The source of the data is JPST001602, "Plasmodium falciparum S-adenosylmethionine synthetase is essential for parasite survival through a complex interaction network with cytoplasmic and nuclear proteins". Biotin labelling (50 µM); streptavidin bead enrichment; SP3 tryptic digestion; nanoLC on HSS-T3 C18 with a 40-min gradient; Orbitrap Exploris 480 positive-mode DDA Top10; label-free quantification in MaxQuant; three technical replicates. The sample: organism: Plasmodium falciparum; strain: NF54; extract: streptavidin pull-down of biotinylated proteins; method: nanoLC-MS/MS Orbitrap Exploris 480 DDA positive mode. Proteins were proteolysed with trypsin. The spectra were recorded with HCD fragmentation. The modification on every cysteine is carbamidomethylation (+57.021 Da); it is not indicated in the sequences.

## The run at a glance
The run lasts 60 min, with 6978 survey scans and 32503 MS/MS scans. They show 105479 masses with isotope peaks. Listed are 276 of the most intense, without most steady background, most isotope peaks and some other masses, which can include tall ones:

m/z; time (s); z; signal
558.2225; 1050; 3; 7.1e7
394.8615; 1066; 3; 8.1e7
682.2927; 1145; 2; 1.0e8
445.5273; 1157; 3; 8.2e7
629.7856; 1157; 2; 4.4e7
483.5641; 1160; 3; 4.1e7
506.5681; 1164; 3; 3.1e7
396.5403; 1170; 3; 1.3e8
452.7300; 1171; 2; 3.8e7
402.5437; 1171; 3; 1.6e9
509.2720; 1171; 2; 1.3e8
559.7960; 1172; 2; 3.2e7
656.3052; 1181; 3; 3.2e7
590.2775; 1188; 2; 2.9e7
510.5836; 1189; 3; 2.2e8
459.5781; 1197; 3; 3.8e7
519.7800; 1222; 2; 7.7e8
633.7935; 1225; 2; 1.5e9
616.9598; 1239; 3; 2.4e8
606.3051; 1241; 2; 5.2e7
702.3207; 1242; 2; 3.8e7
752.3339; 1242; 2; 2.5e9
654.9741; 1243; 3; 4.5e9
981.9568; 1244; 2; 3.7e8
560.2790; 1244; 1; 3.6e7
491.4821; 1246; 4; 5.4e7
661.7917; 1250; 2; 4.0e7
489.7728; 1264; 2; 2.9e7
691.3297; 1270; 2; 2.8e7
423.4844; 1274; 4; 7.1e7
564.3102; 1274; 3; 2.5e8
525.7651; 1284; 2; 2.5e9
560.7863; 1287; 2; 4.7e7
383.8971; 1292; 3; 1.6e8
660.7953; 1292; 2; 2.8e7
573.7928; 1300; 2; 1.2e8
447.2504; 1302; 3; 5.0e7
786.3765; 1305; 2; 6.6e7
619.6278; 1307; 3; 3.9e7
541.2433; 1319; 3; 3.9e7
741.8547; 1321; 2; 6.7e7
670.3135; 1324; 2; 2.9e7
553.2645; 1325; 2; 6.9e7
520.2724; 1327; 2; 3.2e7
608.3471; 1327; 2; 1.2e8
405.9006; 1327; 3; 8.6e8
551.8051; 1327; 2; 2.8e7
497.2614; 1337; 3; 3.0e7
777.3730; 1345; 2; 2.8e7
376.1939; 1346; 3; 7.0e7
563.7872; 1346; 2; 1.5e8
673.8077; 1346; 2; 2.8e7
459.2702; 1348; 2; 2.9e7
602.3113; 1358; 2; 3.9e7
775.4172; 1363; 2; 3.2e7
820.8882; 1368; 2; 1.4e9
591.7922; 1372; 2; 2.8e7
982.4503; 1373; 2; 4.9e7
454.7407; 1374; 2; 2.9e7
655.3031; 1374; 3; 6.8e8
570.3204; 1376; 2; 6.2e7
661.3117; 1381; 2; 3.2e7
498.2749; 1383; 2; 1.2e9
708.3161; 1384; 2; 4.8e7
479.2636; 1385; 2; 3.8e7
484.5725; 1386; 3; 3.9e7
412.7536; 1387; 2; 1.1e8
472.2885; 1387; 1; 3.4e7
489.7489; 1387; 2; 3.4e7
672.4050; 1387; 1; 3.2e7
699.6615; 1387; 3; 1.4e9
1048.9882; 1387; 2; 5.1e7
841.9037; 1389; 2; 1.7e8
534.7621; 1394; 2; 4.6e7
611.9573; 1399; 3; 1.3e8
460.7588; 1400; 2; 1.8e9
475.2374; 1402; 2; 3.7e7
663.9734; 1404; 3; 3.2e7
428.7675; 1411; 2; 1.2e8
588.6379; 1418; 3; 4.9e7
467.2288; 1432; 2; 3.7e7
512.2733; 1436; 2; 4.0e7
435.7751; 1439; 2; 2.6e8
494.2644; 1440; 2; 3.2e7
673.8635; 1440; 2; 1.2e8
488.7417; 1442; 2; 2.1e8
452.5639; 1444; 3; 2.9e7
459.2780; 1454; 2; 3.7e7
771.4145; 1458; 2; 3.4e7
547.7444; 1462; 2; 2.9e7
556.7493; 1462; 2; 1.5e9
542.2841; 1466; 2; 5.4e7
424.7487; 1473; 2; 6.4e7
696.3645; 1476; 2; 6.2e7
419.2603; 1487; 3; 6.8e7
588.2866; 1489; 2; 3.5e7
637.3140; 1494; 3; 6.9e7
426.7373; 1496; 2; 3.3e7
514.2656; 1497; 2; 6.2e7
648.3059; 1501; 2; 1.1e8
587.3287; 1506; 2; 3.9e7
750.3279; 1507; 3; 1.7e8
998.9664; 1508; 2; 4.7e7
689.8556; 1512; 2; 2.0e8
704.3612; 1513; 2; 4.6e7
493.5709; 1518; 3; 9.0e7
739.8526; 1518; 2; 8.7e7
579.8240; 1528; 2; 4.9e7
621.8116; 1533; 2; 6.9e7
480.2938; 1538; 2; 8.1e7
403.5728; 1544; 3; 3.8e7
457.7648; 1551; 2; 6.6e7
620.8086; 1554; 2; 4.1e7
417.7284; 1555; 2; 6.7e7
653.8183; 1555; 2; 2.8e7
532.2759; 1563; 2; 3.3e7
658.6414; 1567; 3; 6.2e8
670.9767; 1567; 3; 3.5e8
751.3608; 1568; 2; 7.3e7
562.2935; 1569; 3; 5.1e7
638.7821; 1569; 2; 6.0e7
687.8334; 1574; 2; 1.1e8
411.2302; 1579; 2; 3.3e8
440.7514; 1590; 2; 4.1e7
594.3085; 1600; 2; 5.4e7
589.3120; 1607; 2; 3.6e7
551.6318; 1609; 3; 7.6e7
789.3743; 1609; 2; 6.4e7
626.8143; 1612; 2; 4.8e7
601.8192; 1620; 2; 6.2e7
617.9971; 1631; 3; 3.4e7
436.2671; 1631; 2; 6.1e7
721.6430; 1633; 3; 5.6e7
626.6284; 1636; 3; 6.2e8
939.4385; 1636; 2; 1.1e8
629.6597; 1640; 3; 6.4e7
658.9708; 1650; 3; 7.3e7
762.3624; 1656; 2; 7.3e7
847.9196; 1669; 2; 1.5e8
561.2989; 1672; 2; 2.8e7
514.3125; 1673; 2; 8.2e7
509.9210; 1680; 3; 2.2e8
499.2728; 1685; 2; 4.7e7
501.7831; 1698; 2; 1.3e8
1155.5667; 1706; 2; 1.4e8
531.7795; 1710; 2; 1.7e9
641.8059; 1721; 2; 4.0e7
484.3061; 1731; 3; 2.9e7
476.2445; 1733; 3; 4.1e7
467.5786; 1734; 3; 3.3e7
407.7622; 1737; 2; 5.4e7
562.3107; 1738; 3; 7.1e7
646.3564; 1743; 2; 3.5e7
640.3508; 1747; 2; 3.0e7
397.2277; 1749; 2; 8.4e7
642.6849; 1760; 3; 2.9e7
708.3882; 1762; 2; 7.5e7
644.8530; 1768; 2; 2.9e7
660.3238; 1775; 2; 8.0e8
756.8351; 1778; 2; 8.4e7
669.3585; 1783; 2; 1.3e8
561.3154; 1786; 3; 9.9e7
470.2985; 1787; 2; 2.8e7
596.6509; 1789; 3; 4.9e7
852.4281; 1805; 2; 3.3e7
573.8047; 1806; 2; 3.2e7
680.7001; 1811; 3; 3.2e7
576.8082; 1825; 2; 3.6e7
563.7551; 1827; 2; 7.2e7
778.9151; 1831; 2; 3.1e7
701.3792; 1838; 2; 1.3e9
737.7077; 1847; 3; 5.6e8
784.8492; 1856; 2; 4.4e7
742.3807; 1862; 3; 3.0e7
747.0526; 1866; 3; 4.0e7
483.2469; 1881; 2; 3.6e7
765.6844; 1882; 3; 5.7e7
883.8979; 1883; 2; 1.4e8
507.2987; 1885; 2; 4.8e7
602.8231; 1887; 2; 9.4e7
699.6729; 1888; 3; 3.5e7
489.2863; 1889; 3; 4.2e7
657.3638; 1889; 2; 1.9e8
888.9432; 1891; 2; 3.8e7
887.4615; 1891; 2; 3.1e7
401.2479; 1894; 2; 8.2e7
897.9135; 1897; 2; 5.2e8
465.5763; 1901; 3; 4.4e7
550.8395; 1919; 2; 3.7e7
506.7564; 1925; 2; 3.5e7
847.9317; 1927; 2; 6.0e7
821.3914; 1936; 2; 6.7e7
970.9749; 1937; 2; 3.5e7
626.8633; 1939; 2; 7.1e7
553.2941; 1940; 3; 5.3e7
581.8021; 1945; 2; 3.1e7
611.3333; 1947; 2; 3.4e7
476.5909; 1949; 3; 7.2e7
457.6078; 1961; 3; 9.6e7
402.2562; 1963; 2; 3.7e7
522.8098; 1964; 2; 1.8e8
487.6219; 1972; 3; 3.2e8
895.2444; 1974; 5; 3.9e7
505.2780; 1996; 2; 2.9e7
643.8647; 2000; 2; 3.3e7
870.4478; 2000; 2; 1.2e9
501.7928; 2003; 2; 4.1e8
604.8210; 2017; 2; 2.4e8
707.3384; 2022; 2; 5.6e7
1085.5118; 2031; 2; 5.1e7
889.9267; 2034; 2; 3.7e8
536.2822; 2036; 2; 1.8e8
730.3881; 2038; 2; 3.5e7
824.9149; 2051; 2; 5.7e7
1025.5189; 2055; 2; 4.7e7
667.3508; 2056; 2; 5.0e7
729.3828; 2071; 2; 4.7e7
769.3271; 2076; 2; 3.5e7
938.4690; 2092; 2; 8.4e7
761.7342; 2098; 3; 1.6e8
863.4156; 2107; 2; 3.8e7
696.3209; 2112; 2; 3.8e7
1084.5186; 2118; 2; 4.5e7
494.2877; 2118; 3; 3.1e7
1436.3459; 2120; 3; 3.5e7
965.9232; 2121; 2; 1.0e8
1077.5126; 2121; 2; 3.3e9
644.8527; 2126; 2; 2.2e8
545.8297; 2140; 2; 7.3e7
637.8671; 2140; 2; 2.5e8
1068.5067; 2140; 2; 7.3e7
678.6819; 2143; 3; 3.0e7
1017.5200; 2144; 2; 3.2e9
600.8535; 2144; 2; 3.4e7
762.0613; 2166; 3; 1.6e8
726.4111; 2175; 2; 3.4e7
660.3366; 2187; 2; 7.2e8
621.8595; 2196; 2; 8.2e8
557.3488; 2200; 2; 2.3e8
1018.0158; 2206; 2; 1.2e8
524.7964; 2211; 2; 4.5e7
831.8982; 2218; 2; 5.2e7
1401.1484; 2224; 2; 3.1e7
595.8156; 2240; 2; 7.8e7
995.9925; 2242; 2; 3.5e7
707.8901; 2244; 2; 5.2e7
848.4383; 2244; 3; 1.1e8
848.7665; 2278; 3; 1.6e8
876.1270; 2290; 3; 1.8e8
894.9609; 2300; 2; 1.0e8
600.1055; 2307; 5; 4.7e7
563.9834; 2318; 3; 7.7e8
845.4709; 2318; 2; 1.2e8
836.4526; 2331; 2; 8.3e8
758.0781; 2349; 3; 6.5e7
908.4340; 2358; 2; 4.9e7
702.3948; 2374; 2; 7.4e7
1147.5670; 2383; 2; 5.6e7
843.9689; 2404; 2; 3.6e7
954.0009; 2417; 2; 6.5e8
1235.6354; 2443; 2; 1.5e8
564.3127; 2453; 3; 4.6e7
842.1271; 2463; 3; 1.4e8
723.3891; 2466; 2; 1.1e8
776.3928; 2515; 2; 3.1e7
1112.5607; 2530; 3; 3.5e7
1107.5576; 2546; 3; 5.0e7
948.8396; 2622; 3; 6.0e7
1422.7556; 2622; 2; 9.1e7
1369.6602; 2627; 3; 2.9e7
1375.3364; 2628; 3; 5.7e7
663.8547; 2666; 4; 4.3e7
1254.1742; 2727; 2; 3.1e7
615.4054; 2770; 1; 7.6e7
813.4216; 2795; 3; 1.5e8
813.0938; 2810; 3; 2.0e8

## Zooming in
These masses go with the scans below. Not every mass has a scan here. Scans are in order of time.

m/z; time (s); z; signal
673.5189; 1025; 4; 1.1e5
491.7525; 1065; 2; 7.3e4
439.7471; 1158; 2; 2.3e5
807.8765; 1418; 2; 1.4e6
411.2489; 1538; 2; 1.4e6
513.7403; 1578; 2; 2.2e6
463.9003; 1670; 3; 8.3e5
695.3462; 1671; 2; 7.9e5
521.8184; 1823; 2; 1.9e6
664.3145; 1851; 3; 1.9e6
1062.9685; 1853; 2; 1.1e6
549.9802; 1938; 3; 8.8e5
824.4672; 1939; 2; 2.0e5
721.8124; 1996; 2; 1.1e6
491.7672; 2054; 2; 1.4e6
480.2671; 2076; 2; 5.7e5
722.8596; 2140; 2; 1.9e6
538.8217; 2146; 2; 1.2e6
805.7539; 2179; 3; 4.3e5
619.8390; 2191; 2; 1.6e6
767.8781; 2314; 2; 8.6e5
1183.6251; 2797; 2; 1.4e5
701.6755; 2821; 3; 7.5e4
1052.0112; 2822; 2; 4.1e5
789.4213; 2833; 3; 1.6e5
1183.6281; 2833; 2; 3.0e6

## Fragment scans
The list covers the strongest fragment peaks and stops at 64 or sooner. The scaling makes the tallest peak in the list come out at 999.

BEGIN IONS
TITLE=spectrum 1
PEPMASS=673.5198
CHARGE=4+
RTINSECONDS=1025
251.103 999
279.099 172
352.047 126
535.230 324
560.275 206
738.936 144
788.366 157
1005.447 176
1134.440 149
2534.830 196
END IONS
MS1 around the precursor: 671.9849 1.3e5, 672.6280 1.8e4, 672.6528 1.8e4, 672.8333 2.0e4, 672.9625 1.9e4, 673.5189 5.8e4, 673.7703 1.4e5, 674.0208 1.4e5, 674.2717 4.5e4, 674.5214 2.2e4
Ions assigned:
535.230 → y4
1005.447 → y8
279.099 → b2 +DY
251.103 → a2
Shortlist:
1) DYYMHCDNNTDEKDQNLNNCK (confidence 60%)

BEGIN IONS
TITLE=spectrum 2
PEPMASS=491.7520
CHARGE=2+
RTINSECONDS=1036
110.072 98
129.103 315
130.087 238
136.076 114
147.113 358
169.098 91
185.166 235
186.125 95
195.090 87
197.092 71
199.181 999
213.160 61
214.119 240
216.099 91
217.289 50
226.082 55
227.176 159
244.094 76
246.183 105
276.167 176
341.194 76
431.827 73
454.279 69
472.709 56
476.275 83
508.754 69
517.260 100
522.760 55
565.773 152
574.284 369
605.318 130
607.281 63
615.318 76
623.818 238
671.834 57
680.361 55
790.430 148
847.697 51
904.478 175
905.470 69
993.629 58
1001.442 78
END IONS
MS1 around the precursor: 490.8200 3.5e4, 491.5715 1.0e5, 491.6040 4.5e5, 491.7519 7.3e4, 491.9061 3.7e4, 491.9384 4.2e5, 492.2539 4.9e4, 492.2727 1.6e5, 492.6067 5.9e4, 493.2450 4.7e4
Ions assigned: none
Shortlist: not identified

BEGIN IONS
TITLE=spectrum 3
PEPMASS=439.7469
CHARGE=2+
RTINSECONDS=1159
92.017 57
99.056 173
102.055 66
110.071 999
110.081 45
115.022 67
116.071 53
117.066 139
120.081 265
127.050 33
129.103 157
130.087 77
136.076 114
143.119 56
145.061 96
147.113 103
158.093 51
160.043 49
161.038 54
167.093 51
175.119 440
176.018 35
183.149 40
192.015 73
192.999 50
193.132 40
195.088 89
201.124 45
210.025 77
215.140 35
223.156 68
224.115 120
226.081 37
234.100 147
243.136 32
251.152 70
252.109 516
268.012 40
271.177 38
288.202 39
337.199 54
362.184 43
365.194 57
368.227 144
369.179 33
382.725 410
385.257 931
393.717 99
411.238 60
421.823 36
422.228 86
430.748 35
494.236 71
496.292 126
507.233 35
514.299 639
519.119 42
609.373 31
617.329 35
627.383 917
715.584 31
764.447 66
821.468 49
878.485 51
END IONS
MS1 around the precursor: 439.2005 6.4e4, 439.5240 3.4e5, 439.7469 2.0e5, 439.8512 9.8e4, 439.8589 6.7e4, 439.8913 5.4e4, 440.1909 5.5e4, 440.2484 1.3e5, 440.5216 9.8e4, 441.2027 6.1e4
Ions assigned:
175.119 → y1 +R
288.202 → y2 +L
385.257 → y3 +P
514.299 → y4 +E
627.383 → y5 +L
764.447 → y6 +H
382.725 → y6 2+
821.468 → y7 +G
411.238 → y7 2+
252.109 → b3 +GGH
365.194 → b4 +L
494.236 → b5 +E
158.093 → y1-NH3
271.177 → y2-NH3
368.227 → y3-NH3
496.292 → y4-H2O
609.373 → y5-H2O
234.100 → b3-H2O
224.115 → a3
337.199 → a4
878.485 → prec
167.093 → GH-CO internal
195.088 → GH internal
215.140 → LE-CO internal
223.156 → HL-CO internal
243.136 → LE internal
251.152 → HL internal
102.055 → E immonium
110.071 → H immonium
Shortlist:
1) GGHLEPLR (confidence 99%)

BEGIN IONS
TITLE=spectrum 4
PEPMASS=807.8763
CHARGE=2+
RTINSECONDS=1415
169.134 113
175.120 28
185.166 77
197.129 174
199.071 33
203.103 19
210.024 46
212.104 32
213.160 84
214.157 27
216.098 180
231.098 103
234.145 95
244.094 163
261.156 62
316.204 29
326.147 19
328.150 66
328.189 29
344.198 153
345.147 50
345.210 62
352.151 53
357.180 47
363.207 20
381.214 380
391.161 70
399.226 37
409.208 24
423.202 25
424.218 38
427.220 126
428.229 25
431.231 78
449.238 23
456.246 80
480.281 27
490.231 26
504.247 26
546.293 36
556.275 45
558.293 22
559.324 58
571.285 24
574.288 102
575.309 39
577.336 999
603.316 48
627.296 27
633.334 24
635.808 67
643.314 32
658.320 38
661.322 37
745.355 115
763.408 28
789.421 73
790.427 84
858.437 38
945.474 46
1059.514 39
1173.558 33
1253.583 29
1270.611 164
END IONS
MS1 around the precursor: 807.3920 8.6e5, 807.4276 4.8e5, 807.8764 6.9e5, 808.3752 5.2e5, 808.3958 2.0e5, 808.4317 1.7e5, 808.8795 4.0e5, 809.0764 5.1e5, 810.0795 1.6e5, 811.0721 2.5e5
Ions assigned:
261.156 → y2 +NK
424.218 → y3 +Y
571.285 → y4 +F
658.320 → y5 +S
745.355 → y6 +S
858.437 → y7 +I
945.474 → y8 +S
1059.514 → y9 +N
1173.558 → y10 +N
1270.611 → y11 +P
635.808 → y11 2+
216.098 → b2 +TN
1253.583 → y11-NH3
627.296 → y11-NH3 2+
199.071 → b2-NH3
Shortlist:
1) TNEPNNSISSFYNK (confidence 99%)

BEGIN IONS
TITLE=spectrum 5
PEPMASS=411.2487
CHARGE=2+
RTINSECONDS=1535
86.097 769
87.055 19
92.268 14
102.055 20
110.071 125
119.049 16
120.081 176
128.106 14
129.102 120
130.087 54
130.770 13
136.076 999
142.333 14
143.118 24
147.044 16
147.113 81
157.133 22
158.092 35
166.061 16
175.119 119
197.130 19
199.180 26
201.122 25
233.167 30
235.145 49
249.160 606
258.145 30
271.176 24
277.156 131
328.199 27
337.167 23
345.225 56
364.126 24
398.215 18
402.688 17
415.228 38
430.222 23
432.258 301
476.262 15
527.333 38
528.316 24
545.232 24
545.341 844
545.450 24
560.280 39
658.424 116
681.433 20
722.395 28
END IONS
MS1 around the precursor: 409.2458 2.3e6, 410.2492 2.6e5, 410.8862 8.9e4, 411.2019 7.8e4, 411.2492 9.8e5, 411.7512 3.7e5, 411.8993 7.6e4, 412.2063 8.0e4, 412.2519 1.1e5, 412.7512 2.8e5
Ions assigned:
175.119 → y1 +R
345.225 → y3 +GI
432.258 → y4 +S
545.341 → y5 +I
658.424 → y6 +I
277.156 → b2 +YI
158.092 → y1-NH3
271.176 → y2-NH3
328.199 → y3-NH3
415.228 → y4-NH3
527.333 → y5-H2O
528.316 → y5-NH3
249.160 → a2
201.122 → IS internal
258.145 → ISG internal
86.097 → L/I immonium
136.076 → Y immonium
Shortlist:
1) YIISGIR (confidence 99%)

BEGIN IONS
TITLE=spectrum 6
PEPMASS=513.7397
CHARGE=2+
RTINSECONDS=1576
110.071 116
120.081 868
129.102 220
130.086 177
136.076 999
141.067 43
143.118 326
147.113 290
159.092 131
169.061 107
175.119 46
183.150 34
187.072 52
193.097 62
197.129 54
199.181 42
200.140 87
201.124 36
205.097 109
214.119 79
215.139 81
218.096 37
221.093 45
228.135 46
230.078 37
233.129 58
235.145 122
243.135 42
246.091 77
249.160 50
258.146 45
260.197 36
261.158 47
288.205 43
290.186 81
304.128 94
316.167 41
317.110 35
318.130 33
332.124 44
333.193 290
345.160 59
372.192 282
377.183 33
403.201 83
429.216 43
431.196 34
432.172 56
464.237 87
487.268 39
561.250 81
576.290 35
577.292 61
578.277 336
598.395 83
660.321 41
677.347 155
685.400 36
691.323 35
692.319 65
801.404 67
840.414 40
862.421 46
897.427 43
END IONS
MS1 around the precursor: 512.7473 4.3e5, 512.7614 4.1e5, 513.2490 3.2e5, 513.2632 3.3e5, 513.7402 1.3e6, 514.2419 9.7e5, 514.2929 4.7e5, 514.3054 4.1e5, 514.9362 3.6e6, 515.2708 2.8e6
Ions assigned:
147.113 → y1 +K
333.193 → y2 +W
464.237 → y3 +M
578.277 → y4 +N
677.347 → y5 +V
840.414 → y6 +Y
897.427 → y7 +G
187.072 → b2 +EG
129.102 → y1-H2O
130.086 → y1-NH3
316.167 → y2-NH3
561.250 → y4-NH3
660.321 → y5-NH3
169.061 → b2-H2O
332.124 → b3-H2O
431.196 → b4-H2O
193.097 → GY-CO internal
214.119 → VN internal
218.096 → NM-CO internal
221.093 → GY internal
246.091 → NM internal
318.130 → MW internal
345.160 → VNM internal
377.183 → YVN internal
432.172 → NMW internal
136.076 → Y immonium
159.092 → W immonium
Shortlist:
1) EGYVNMWK (confidence 99%)

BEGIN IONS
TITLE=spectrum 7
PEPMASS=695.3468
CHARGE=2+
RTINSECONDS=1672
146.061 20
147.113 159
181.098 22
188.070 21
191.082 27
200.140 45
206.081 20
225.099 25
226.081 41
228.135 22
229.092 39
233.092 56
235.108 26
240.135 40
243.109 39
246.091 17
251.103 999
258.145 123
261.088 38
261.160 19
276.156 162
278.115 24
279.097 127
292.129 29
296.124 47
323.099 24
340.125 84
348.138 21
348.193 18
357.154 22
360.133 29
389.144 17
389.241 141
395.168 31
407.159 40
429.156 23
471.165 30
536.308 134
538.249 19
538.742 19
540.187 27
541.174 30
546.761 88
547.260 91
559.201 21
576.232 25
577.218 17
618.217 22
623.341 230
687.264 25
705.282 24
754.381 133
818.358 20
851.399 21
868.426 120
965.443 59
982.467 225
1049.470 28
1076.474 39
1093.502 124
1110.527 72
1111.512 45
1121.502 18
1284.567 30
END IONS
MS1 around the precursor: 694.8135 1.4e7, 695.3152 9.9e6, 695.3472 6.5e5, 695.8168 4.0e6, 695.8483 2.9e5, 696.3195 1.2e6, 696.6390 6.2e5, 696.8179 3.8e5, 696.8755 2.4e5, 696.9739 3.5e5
Ions assigned:
147.113 → y1 +K
1049.470 → y8
228.135 → b2 +NL
200.140 → a2
Shortlist:
1) NLILNDMEHYK (confidence 90%)
Likely also present: DYQNNMSFLEK (2+, m/z 694.81): y2 276.156, b2 279.097, y3 389.241, b3 407.159, y4 536.308, y5 623.341, y6 754.381, y7 868.426, y8 982.467, y9 1110.527

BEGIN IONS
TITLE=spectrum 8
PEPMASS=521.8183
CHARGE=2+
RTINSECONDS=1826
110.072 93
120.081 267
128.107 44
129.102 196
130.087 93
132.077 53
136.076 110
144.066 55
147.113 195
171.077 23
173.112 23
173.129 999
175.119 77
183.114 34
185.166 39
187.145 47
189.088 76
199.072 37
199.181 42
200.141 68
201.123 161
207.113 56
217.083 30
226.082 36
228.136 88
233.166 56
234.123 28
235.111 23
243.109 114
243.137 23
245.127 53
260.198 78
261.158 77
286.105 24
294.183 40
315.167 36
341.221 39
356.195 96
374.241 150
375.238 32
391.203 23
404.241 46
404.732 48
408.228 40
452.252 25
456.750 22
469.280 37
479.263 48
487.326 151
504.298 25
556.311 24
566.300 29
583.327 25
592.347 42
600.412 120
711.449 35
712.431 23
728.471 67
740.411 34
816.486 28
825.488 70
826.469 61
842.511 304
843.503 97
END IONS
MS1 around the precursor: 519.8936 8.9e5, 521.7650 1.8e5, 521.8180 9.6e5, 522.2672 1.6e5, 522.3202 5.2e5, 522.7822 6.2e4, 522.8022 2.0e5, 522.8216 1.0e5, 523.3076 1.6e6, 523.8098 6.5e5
Ions assigned:
147.113 → y1 +K
260.198 → y2 +I
374.241 → y3 +N
487.326 → y4 +I
600.412 → y5 +L
728.471 → y6 +Q
842.511 → y7 +N
201.123 → b2 +SI
315.167 → b3 +N
556.311 → b5 +QL
129.102 → y1-H2O
130.087 → y1-NH3
711.449 → y6-NH3
825.488 → y7-NH3
183.114 → b2-H2O
173.129 → a2
200.141 → IN-CO internal
228.136 → IN internal
243.109 → NQ internal
341.221 → LIN internal
356.195 → INQ internal
469.280 → INQL internal
Shortlist:
1) SINQLINIK (confidence 99%)

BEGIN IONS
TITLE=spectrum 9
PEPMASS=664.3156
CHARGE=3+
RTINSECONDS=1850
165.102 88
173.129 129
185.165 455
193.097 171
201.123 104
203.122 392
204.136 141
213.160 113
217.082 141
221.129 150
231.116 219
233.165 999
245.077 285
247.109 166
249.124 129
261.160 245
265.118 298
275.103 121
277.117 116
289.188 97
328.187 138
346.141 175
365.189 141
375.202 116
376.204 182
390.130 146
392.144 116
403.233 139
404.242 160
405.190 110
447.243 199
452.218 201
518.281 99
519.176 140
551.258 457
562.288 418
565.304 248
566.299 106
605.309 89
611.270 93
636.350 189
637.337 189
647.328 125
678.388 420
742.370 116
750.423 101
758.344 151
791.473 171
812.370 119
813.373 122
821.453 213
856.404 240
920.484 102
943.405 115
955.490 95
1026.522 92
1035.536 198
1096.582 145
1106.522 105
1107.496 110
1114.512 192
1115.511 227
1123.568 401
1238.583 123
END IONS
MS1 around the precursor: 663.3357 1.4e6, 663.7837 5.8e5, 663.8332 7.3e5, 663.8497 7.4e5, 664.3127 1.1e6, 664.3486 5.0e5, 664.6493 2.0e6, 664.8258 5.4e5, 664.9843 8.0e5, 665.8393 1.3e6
Ions assigned:
204.136 → y2 +GK
605.309 → y5 +TNW
742.370 → y6 +H
856.404 → y7 +N
955.490 → y8 +V
1026.522 → y9 +A
1123.568 → y10 +P
562.288 → y10 2+
1238.583 → y11 +D
261.160 → b2 +FL
1106.522 → y10-NH3
233.165 → a2
Shortlist:
1) FLDTFEDPAVNHTNWGK (confidence 99%)

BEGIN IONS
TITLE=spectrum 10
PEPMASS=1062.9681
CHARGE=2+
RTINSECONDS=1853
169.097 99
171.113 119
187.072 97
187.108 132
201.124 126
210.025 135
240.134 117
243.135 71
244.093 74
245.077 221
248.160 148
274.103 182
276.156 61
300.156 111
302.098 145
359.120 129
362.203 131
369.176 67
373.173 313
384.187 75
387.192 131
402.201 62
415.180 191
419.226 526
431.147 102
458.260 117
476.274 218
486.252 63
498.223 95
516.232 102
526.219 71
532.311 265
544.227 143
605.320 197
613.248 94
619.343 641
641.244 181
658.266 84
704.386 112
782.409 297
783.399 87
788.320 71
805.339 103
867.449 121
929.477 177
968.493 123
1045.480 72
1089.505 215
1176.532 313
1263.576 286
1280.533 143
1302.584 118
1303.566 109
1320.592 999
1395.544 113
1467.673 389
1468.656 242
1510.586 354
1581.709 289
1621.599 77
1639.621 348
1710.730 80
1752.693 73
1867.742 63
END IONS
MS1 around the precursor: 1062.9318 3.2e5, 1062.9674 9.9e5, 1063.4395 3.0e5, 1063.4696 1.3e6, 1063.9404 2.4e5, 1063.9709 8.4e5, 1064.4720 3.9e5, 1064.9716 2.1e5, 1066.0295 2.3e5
Ions assigned:
248.160 → y2 +TK
362.203 → y3 +N
419.226 → y4 +G
532.311 → y5 +L
619.343 → y6 +S
782.409 → y7 +Y
929.477 → y8 +F
1089.505 → y9 +C
1176.532 → y10 +S
1263.576 → y11 +S
1320.592 → y12 +G
1467.673 → y13 +F
1581.709 → y14 +N
1710.730 → y15 +E
171.113 → b2 +LG
300.156 → b3 +E
415.180 → b4 +D
544.227 → b5 +E
658.266 → b6 +N
805.339 → b7 +F
402.201 → y4-NH3
1302.584 → y12-H2O
1303.566 → y12-NH3
526.219 → b5-H2O
641.244 → b6-NH3
788.320 → b7-NH3
387.192 → a4
516.232 → a5
187.072 → GE internal
201.124 → SL internal
244.093 → EN internal
245.077 → ED internal
302.098 → GED internal
359.120 → DEN internal
Shortlist:
1) LGEDENFGSSCFYSLGNTK (confidence 99%)

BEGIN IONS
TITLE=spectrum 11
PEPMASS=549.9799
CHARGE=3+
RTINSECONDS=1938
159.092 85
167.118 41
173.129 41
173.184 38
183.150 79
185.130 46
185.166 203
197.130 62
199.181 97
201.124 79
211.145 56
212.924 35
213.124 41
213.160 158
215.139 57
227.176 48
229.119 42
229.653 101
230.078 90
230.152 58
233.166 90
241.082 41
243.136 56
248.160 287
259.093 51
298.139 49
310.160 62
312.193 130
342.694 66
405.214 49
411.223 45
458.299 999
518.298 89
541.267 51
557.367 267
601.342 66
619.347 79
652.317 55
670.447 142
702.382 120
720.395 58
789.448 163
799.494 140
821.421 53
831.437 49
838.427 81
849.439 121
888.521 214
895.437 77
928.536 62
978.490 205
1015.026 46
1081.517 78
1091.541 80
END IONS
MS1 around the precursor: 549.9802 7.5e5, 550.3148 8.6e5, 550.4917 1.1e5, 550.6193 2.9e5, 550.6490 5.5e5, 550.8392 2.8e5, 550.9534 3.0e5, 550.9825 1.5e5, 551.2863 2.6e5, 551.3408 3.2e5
Ions assigned:
248.160 → y2 +TK
458.299 → y4 +PI
229.653 → y4 2+
557.367 → y5 +V
670.447 → y6 +I
799.494 → y7 +E
928.536 → y8 +E
405.214 → b3 +KFE
518.298 → b4 +L
619.347 → b5 +T
720.395 → b6 +T
849.439 → b7 +E
978.490 → b8 +E
230.152 → y2-H2O
601.342 → b5-H2O
702.382 → b6-H2O
183.150 → PI-CO internal
185.166 → IV-CO internal
197.130 → VP internal
211.145 → PI internal
213.160 → IV internal
215.139 → LT internal
241.082 → EE-H2O internal
243.136 → EL internal
259.093 → EE internal
312.193 → PIT internal
Shortlist:
1) KFELTTEEIVPITK (confidence 99%)

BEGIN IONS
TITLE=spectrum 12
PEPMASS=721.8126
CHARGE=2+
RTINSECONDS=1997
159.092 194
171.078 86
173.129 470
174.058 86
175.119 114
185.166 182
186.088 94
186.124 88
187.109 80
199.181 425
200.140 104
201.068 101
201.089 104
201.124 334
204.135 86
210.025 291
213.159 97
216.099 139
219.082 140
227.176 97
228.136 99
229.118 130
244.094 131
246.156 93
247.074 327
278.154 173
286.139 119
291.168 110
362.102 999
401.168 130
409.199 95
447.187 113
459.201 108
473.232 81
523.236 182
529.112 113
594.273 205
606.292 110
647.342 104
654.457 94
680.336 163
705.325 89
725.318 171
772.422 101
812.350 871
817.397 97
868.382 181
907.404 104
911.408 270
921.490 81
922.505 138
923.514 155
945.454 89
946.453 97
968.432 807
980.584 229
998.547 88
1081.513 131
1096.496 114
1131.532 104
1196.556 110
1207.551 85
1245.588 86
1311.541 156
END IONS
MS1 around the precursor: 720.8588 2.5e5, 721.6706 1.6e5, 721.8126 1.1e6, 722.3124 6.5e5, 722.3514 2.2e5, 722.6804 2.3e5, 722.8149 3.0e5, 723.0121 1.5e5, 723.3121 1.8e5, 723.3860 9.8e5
Ions assigned:
278.154 → y2 +MK
409.199 → y3 +M
523.236 → y4 +N
594.273 → y5 +A
725.318 → y6 +M
812.350 → y7 +S
911.408 → y8 +V
968.432 → y9 +G
1081.513 → y10 +L
1196.556 → y11 +D
247.074 → b2 +MD
362.102 → b3 +D
219.082 → a2
286.139 → DLG internal
401.168 → DDLG internal
Shortlist:
1) MDDLGVSMANMMK (confidence 99%)

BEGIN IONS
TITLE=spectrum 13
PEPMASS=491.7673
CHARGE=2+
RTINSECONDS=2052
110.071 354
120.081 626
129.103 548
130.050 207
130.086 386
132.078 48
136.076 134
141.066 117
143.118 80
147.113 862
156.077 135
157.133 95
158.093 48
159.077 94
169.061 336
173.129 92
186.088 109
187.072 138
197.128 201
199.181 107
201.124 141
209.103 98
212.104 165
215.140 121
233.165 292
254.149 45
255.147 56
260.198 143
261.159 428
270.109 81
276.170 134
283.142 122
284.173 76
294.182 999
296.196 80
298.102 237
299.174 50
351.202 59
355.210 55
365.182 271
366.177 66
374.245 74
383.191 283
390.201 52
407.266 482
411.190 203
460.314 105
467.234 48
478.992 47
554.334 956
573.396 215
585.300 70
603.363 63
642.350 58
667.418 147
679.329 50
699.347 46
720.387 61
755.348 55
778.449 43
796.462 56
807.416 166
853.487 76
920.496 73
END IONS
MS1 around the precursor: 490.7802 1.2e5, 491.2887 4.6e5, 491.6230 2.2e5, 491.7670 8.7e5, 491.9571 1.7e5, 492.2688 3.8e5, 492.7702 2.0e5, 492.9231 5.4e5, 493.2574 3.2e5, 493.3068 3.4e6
Ions assigned:
147.113 → y1 +K
294.182 → y2 +F
407.266 → y3 +L
554.334 → y4 +F
667.418 → y5 +I
796.462 → y6 +E
853.487 → y7 +G
187.072 → b2 +EG
129.103 → y1-H2O
130.086 → y1-NH3
276.170 → y2-H2O
778.449 → y6-H2O
169.061 → b2-H2O
298.102 → b3-H2O
411.190 → b4-H2O
159.077 → a2
233.165 → IF-CO internal
261.159 → IF internal
374.245 → IFL internal
390.201 → EIF internal
120.081 → F immonium
Shortlist:
1) EGEIFLFK (confidence 99%)

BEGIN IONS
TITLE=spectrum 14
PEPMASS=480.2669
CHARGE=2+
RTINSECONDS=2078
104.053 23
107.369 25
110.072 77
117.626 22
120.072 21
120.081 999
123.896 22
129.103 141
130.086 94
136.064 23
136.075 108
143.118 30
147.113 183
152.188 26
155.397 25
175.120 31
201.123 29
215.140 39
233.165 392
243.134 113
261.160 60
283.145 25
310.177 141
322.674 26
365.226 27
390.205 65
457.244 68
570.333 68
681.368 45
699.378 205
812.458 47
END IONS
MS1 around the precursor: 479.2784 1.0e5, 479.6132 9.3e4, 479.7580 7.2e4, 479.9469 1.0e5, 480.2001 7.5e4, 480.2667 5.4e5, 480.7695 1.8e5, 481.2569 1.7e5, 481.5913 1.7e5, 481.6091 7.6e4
Ions assigned:
147.113 → y1 +K
310.177 → y2 +Y
457.244 → y3 +F
570.333 → y4 +L
699.378 → y5 +E
812.458 → y6 +I
261.160 → b2 +FI
390.205 → b3 +E
129.103 → y1-H2O
130.086 → y1-NH3
681.368 → y5-H2O
233.165 → a2
215.140 → IE-CO internal
243.134 → IE internal
120.081 → F immonium
136.075 → Y immonium
Shortlist:
1) FIELFYK (confidence 99%)

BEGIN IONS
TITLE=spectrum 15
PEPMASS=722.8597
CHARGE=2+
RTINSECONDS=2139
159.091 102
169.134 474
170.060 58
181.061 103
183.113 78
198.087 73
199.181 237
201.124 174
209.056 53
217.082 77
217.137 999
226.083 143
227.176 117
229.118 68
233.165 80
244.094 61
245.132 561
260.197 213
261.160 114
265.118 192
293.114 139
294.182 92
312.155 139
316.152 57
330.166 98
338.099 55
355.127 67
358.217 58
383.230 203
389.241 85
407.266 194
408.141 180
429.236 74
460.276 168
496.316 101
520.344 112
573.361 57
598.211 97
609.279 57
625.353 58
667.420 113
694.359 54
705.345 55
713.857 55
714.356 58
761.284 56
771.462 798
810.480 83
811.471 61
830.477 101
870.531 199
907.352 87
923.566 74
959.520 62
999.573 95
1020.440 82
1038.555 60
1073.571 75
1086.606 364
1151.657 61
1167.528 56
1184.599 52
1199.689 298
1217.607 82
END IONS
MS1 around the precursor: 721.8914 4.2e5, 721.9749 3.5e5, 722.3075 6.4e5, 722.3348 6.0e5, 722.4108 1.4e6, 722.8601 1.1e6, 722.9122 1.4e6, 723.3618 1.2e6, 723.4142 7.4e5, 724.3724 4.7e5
Ions assigned:
260.197 → y2 +IK
407.266 → y3 +F
520.344 → y4 +L
667.420 → y5 +F
830.477 → y6 +Y
959.520 → y7 +E
1073.571 → y8 +N
1184.599 → y9-H2O
226.083 → b2-NH3
355.127 → b3-NH3
598.211 → b5-NH3
761.284 → b6-NH3
907.352 → b7-H2O
1020.440 → b8-H2O
1167.528 → b9-H2O
713.857 → prec-H2O 2+
714.356 → prec-NH3 2+
Shortlist:
1) QNENEYFLFIK (confidence 99%)

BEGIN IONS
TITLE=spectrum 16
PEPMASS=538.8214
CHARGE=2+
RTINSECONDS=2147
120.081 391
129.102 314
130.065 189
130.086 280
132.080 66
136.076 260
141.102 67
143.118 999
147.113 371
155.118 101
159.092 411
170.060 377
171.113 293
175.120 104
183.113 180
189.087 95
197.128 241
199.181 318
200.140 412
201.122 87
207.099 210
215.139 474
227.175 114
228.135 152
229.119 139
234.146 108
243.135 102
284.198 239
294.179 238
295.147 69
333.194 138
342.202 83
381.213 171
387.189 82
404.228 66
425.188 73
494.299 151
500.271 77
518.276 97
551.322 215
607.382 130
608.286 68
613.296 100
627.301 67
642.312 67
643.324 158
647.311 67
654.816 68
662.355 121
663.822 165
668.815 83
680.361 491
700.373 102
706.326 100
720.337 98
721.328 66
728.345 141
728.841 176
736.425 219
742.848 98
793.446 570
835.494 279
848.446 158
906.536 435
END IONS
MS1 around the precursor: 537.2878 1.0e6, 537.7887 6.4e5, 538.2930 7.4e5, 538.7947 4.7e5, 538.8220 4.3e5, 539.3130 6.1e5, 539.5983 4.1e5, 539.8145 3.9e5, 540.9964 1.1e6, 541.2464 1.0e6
Ions assigned:
147.113 → y1 +K
294.179 → y2 +F
551.322 → y5 +SGI
680.361 → y6 +E
793.446 → y7 +L
906.536 → y8 +L
171.113 → b2 +GI
284.198 → b3 +L
129.102 → y1-H2O
130.086 → y1-NH3
662.355 → y6-H2O
143.118 → a2
387.189 → LESG internal
120.081 → F immonium
Shortlist:
1) GILLESGIFK (confidence 99%)
Likely also present: EIVEILFSK (2+, m/z 539.31): y2 234.146, b2 243.135, b3 342.202, y3 381.213, y4 494.299, y5 607.382, y6 736.425, y7 835.494

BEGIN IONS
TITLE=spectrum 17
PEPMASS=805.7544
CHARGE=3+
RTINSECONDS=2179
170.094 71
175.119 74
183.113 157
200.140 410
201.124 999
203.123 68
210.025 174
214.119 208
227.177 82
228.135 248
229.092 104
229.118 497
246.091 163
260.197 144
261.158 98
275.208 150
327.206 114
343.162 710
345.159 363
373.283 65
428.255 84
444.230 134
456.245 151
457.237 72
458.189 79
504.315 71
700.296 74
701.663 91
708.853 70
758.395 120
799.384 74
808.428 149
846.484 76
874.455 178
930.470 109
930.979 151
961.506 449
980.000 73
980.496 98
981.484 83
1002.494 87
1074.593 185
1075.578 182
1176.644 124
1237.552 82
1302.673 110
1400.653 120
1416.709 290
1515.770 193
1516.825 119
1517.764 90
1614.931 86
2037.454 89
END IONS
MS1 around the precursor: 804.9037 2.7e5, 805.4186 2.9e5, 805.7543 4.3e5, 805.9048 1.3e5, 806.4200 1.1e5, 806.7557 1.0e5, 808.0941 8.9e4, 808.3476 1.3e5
Ions assigned:
275.208 → y2 +KK
874.455 → y7
961.506 → y8 +S
1074.593 → y9 +I
1302.673 → y11 +NN
1416.709 → y12 +N
708.853 → y12 2+
1515.770 → y13 +V
758.395 → y13 2+
930.470 → y16 2+ +NMV
980.000 → y17 2+ +V
229.118 → b2 +DL
343.162 → b3 +N
456.245 → b4 +I
201.124 → a2
428.255 → a4
200.140 → LN-CO internal
214.119 → VN internal
228.135 → LN internal
229.092 → NN internal
246.091 → NM internal
327.206 → NIV internal
345.159 → VNM internal
444.230 → VNMV internal
930.979 → y16 2+ M+1
980.496 → y17 2+ M+1
Shortlist:
1) DLNIVNMVVNNNISNDEQIKK via the M+1 peak (confidence 99%)

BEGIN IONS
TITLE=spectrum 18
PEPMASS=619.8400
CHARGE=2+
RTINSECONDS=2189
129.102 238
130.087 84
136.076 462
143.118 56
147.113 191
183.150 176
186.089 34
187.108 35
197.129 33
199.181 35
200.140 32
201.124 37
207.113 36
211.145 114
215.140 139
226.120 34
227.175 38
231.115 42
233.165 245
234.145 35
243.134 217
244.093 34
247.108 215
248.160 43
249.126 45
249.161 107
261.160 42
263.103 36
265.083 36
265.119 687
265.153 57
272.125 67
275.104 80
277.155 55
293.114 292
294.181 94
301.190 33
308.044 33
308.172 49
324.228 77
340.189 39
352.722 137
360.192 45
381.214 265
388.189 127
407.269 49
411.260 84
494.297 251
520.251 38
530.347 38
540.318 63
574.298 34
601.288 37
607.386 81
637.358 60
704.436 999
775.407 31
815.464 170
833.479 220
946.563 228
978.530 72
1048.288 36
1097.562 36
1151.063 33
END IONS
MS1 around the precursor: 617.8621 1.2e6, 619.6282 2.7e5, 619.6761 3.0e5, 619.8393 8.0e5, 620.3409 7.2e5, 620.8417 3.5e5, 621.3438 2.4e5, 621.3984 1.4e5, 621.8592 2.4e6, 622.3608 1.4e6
Ions assigned:
147.113 → y1 +K
294.181 → y2 +F
381.214 → y3 +S
494.297 → y4 +L
607.386 → y5 +I
704.436 → y6 +P
352.722 → y6 2+
833.479 → y7 +E
946.563 → y8 +L
293.114 → b2 +EY
129.102 → y1-H2O
130.087 → y1-NH3
277.155 → y2-NH3
815.464 → y7-H2O
275.104 → b2-H2O
388.189 → b3-H2O
265.119 → a2
183.150 → PI-CO internal
199.181 → IL-CO internal
201.124 → LS internal
211.145 → PI internal
215.140 → LE-CO internal
227.175 → IL internal
243.134 → LE internal
324.228 → PIL internal
340.189 → LEP internal
411.260 → PILS internal
136.076 → Y immonium
Shortlist:
1) EYLEPILSFK (confidence 99%)

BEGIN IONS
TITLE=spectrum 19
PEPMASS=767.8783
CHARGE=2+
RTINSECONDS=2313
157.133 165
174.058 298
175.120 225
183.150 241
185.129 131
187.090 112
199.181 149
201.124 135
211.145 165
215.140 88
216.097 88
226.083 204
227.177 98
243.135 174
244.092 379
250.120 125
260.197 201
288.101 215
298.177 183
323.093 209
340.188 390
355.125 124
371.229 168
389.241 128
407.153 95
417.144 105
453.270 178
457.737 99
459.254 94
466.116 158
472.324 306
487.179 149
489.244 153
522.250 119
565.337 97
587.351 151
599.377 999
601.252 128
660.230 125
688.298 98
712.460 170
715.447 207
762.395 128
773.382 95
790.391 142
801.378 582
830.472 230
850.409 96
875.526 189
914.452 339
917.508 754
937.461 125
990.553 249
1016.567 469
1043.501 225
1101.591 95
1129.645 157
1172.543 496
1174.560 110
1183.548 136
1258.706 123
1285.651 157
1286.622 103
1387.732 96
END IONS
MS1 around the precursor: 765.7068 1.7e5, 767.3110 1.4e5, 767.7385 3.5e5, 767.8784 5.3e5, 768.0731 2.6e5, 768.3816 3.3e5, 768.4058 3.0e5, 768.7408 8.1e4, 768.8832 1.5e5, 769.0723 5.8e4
Ions assigned:
260.197 → y2 +IK
389.241 → y3 +E
599.377 → y5 +PI
712.460 → y6 +L
875.526 → y7 +Y
990.553 → y8 +D
174.058 → b1 +[Acetyl]-M
288.101 → b2 +N
417.144 → b3 +E
660.230 → b5 +QD
371.229 → y3-H2O
1101.591 → y9-NH3
340.188 → PIE internal
453.270 → LPIE internal
487.179 → NEQD internal
Shortlist:
1) [Acetyl]-MNEQDYLPIEIK (confidence 99%)
Likely also present: EREADSLIEELVSDKDAIIR (3+, m/z 767.74): y1 175.120, y4 472.324, y5 587.351, y6 715.447, b7 801.378, y7 830.472, y8 917.508, b9 1043.501, b10 1172.543, y11 1258.706

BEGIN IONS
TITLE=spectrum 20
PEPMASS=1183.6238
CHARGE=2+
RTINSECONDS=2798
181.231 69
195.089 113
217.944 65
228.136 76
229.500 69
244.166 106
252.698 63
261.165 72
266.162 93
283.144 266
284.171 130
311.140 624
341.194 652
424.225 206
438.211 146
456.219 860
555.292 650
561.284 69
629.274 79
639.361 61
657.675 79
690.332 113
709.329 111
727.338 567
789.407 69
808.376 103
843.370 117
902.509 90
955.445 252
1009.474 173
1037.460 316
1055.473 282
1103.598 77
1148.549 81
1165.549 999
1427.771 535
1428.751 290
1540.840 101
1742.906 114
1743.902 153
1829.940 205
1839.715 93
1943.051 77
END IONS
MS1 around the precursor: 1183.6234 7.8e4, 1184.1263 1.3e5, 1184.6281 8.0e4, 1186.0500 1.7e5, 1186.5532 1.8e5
Ions assigned:
244.166 → y2 +PK
561.284 → y5 +DTT
690.332 → y6 +E
789.407 → y7 +V
1427.771 → y13
1540.840 → y14 +L
1742.906 → y16 +DS
1829.940 → y17 +S
311.140 → b2 +YF
424.225 → b3 +I
283.144 → a2
1743.902 → y16 M+1
Shortlist:
1) YFILSDSLPLDSLLVEDTTPK (confidence 99%)

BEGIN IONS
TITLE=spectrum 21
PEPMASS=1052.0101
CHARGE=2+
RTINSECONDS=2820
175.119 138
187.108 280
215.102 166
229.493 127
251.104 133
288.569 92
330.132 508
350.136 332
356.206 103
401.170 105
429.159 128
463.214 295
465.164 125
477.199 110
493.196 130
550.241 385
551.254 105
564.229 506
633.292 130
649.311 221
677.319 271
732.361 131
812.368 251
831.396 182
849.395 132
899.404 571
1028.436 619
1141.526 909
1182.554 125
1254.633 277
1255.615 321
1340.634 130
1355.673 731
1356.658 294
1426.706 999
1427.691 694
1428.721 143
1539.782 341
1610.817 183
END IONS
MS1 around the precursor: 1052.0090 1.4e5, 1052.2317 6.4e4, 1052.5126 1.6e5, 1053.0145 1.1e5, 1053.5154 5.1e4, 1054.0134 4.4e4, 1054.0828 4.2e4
Ions assigned:
175.119 → y1 +R
463.214 → y3 +CQ
550.241 → y4 +S
649.311 → y5 +V
812.368 → y6 +Y
899.404 → y7 +S
1028.436 → y8 +E
1141.526 → y9 +L
1254.633 → y10 +L
1355.673 → y11 +T
1426.706 → y12 +A
1539.782 → y13 +I
1610.817 → y14 +A
215.102 → b2 +DV
330.132 → b3 +D
493.196 → b4 +Y
564.229 → b5 +A
677.319 → b6 +I
849.395 → b8 +AT
831.396 → b8-H2O
187.108 → a2
251.104 → SY internal
350.136 → DYA internal
Shortlist:
1) DVDYAIATLLESYVSCQR (confidence 99%)

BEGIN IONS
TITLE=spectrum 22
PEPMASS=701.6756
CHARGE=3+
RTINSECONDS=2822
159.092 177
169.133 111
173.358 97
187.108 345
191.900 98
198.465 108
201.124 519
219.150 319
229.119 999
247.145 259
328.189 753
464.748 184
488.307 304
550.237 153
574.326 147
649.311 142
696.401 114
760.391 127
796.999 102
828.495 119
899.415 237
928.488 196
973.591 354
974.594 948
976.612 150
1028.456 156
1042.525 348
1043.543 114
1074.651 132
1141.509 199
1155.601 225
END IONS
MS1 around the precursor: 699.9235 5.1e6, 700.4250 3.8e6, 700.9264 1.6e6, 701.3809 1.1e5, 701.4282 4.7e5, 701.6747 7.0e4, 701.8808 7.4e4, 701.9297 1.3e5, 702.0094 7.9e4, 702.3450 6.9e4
The same neutral mass as scan 21, at another charge and at about the same time. Recurring here: scan 21's y4, y5, y7, y8 and y9.
Ions assigned:
550.237 → y4
649.311 → y5 +V
899.415 → y7 +SY
1028.456 → y8 +E
1141.509 → y9 +L
187.108 → a2
Shortlist:
1) DVDYAIATLLESYVSCQR (confidence 90%)

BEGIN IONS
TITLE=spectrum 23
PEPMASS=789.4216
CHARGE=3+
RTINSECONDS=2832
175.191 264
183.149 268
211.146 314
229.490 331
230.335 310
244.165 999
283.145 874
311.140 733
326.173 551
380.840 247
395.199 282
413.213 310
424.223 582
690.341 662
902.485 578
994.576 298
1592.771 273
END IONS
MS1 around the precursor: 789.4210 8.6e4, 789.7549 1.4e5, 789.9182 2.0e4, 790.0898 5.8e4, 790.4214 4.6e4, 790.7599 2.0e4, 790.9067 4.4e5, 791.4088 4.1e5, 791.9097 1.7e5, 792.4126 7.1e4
The same neutral mass as scan 20, in a different charge state. Recurring here: that scan's b2, b3 and y2.
Ions assigned:
244.165 → y2 +PK
395.199 → y7 2+
902.485 → y8 +L
311.140 → b2 +YF
424.223 → b3 +I
283.145 → a2
183.149 → LP-CO internal
211.146 → LP internal
326.173 → PLD internal
Shortlist:
1) YFILSDSLPLDSLLVEDTTPK (confidence 90%)

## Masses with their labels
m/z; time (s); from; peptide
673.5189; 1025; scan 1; DYYMHCDNNTDEKDQNLNNCK (uncertain)
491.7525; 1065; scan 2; unlabelled
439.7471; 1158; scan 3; GGHLEPLR
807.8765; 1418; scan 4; TNEPNNSISSFYNK
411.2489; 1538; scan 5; YIISGIR
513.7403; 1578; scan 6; EGYVNMWK
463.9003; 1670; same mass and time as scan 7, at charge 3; NLILNDMEHYK
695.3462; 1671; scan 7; NLILNDMEHYK
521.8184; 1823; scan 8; SINQLINIK
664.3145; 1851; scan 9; FLDTFEDPAVNHTNWGK
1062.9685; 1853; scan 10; LGEDENFGSSCFYSLGNTK
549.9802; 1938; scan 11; KFELTTEEIVPITK
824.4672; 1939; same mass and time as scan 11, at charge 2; KFELTTEEIVPITK
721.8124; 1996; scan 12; MDDLGVSMANMMK
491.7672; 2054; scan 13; EGEIFLFK
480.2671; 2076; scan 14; FIELFYK
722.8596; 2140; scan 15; QNENEYFLFIK
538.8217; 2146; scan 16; GILLESGIFK
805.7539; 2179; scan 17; DLNIVNMVVNNNISNDEQIKK via the M+1 peak
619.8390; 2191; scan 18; EYLEPILSFK
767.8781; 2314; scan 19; [Acetyl]-MNEQDYLPIEIK
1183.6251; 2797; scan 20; YFILSDSLPLDSLLVEDTTPK
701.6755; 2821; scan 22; DVDYAIATLLESYVSCQR
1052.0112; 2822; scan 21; DVDYAIATLLESYVSCQR
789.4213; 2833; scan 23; YFILSDSLPLDSLLVEDTTPK
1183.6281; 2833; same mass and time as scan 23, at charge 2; YFILSDSLPLDSLLVEDTTPK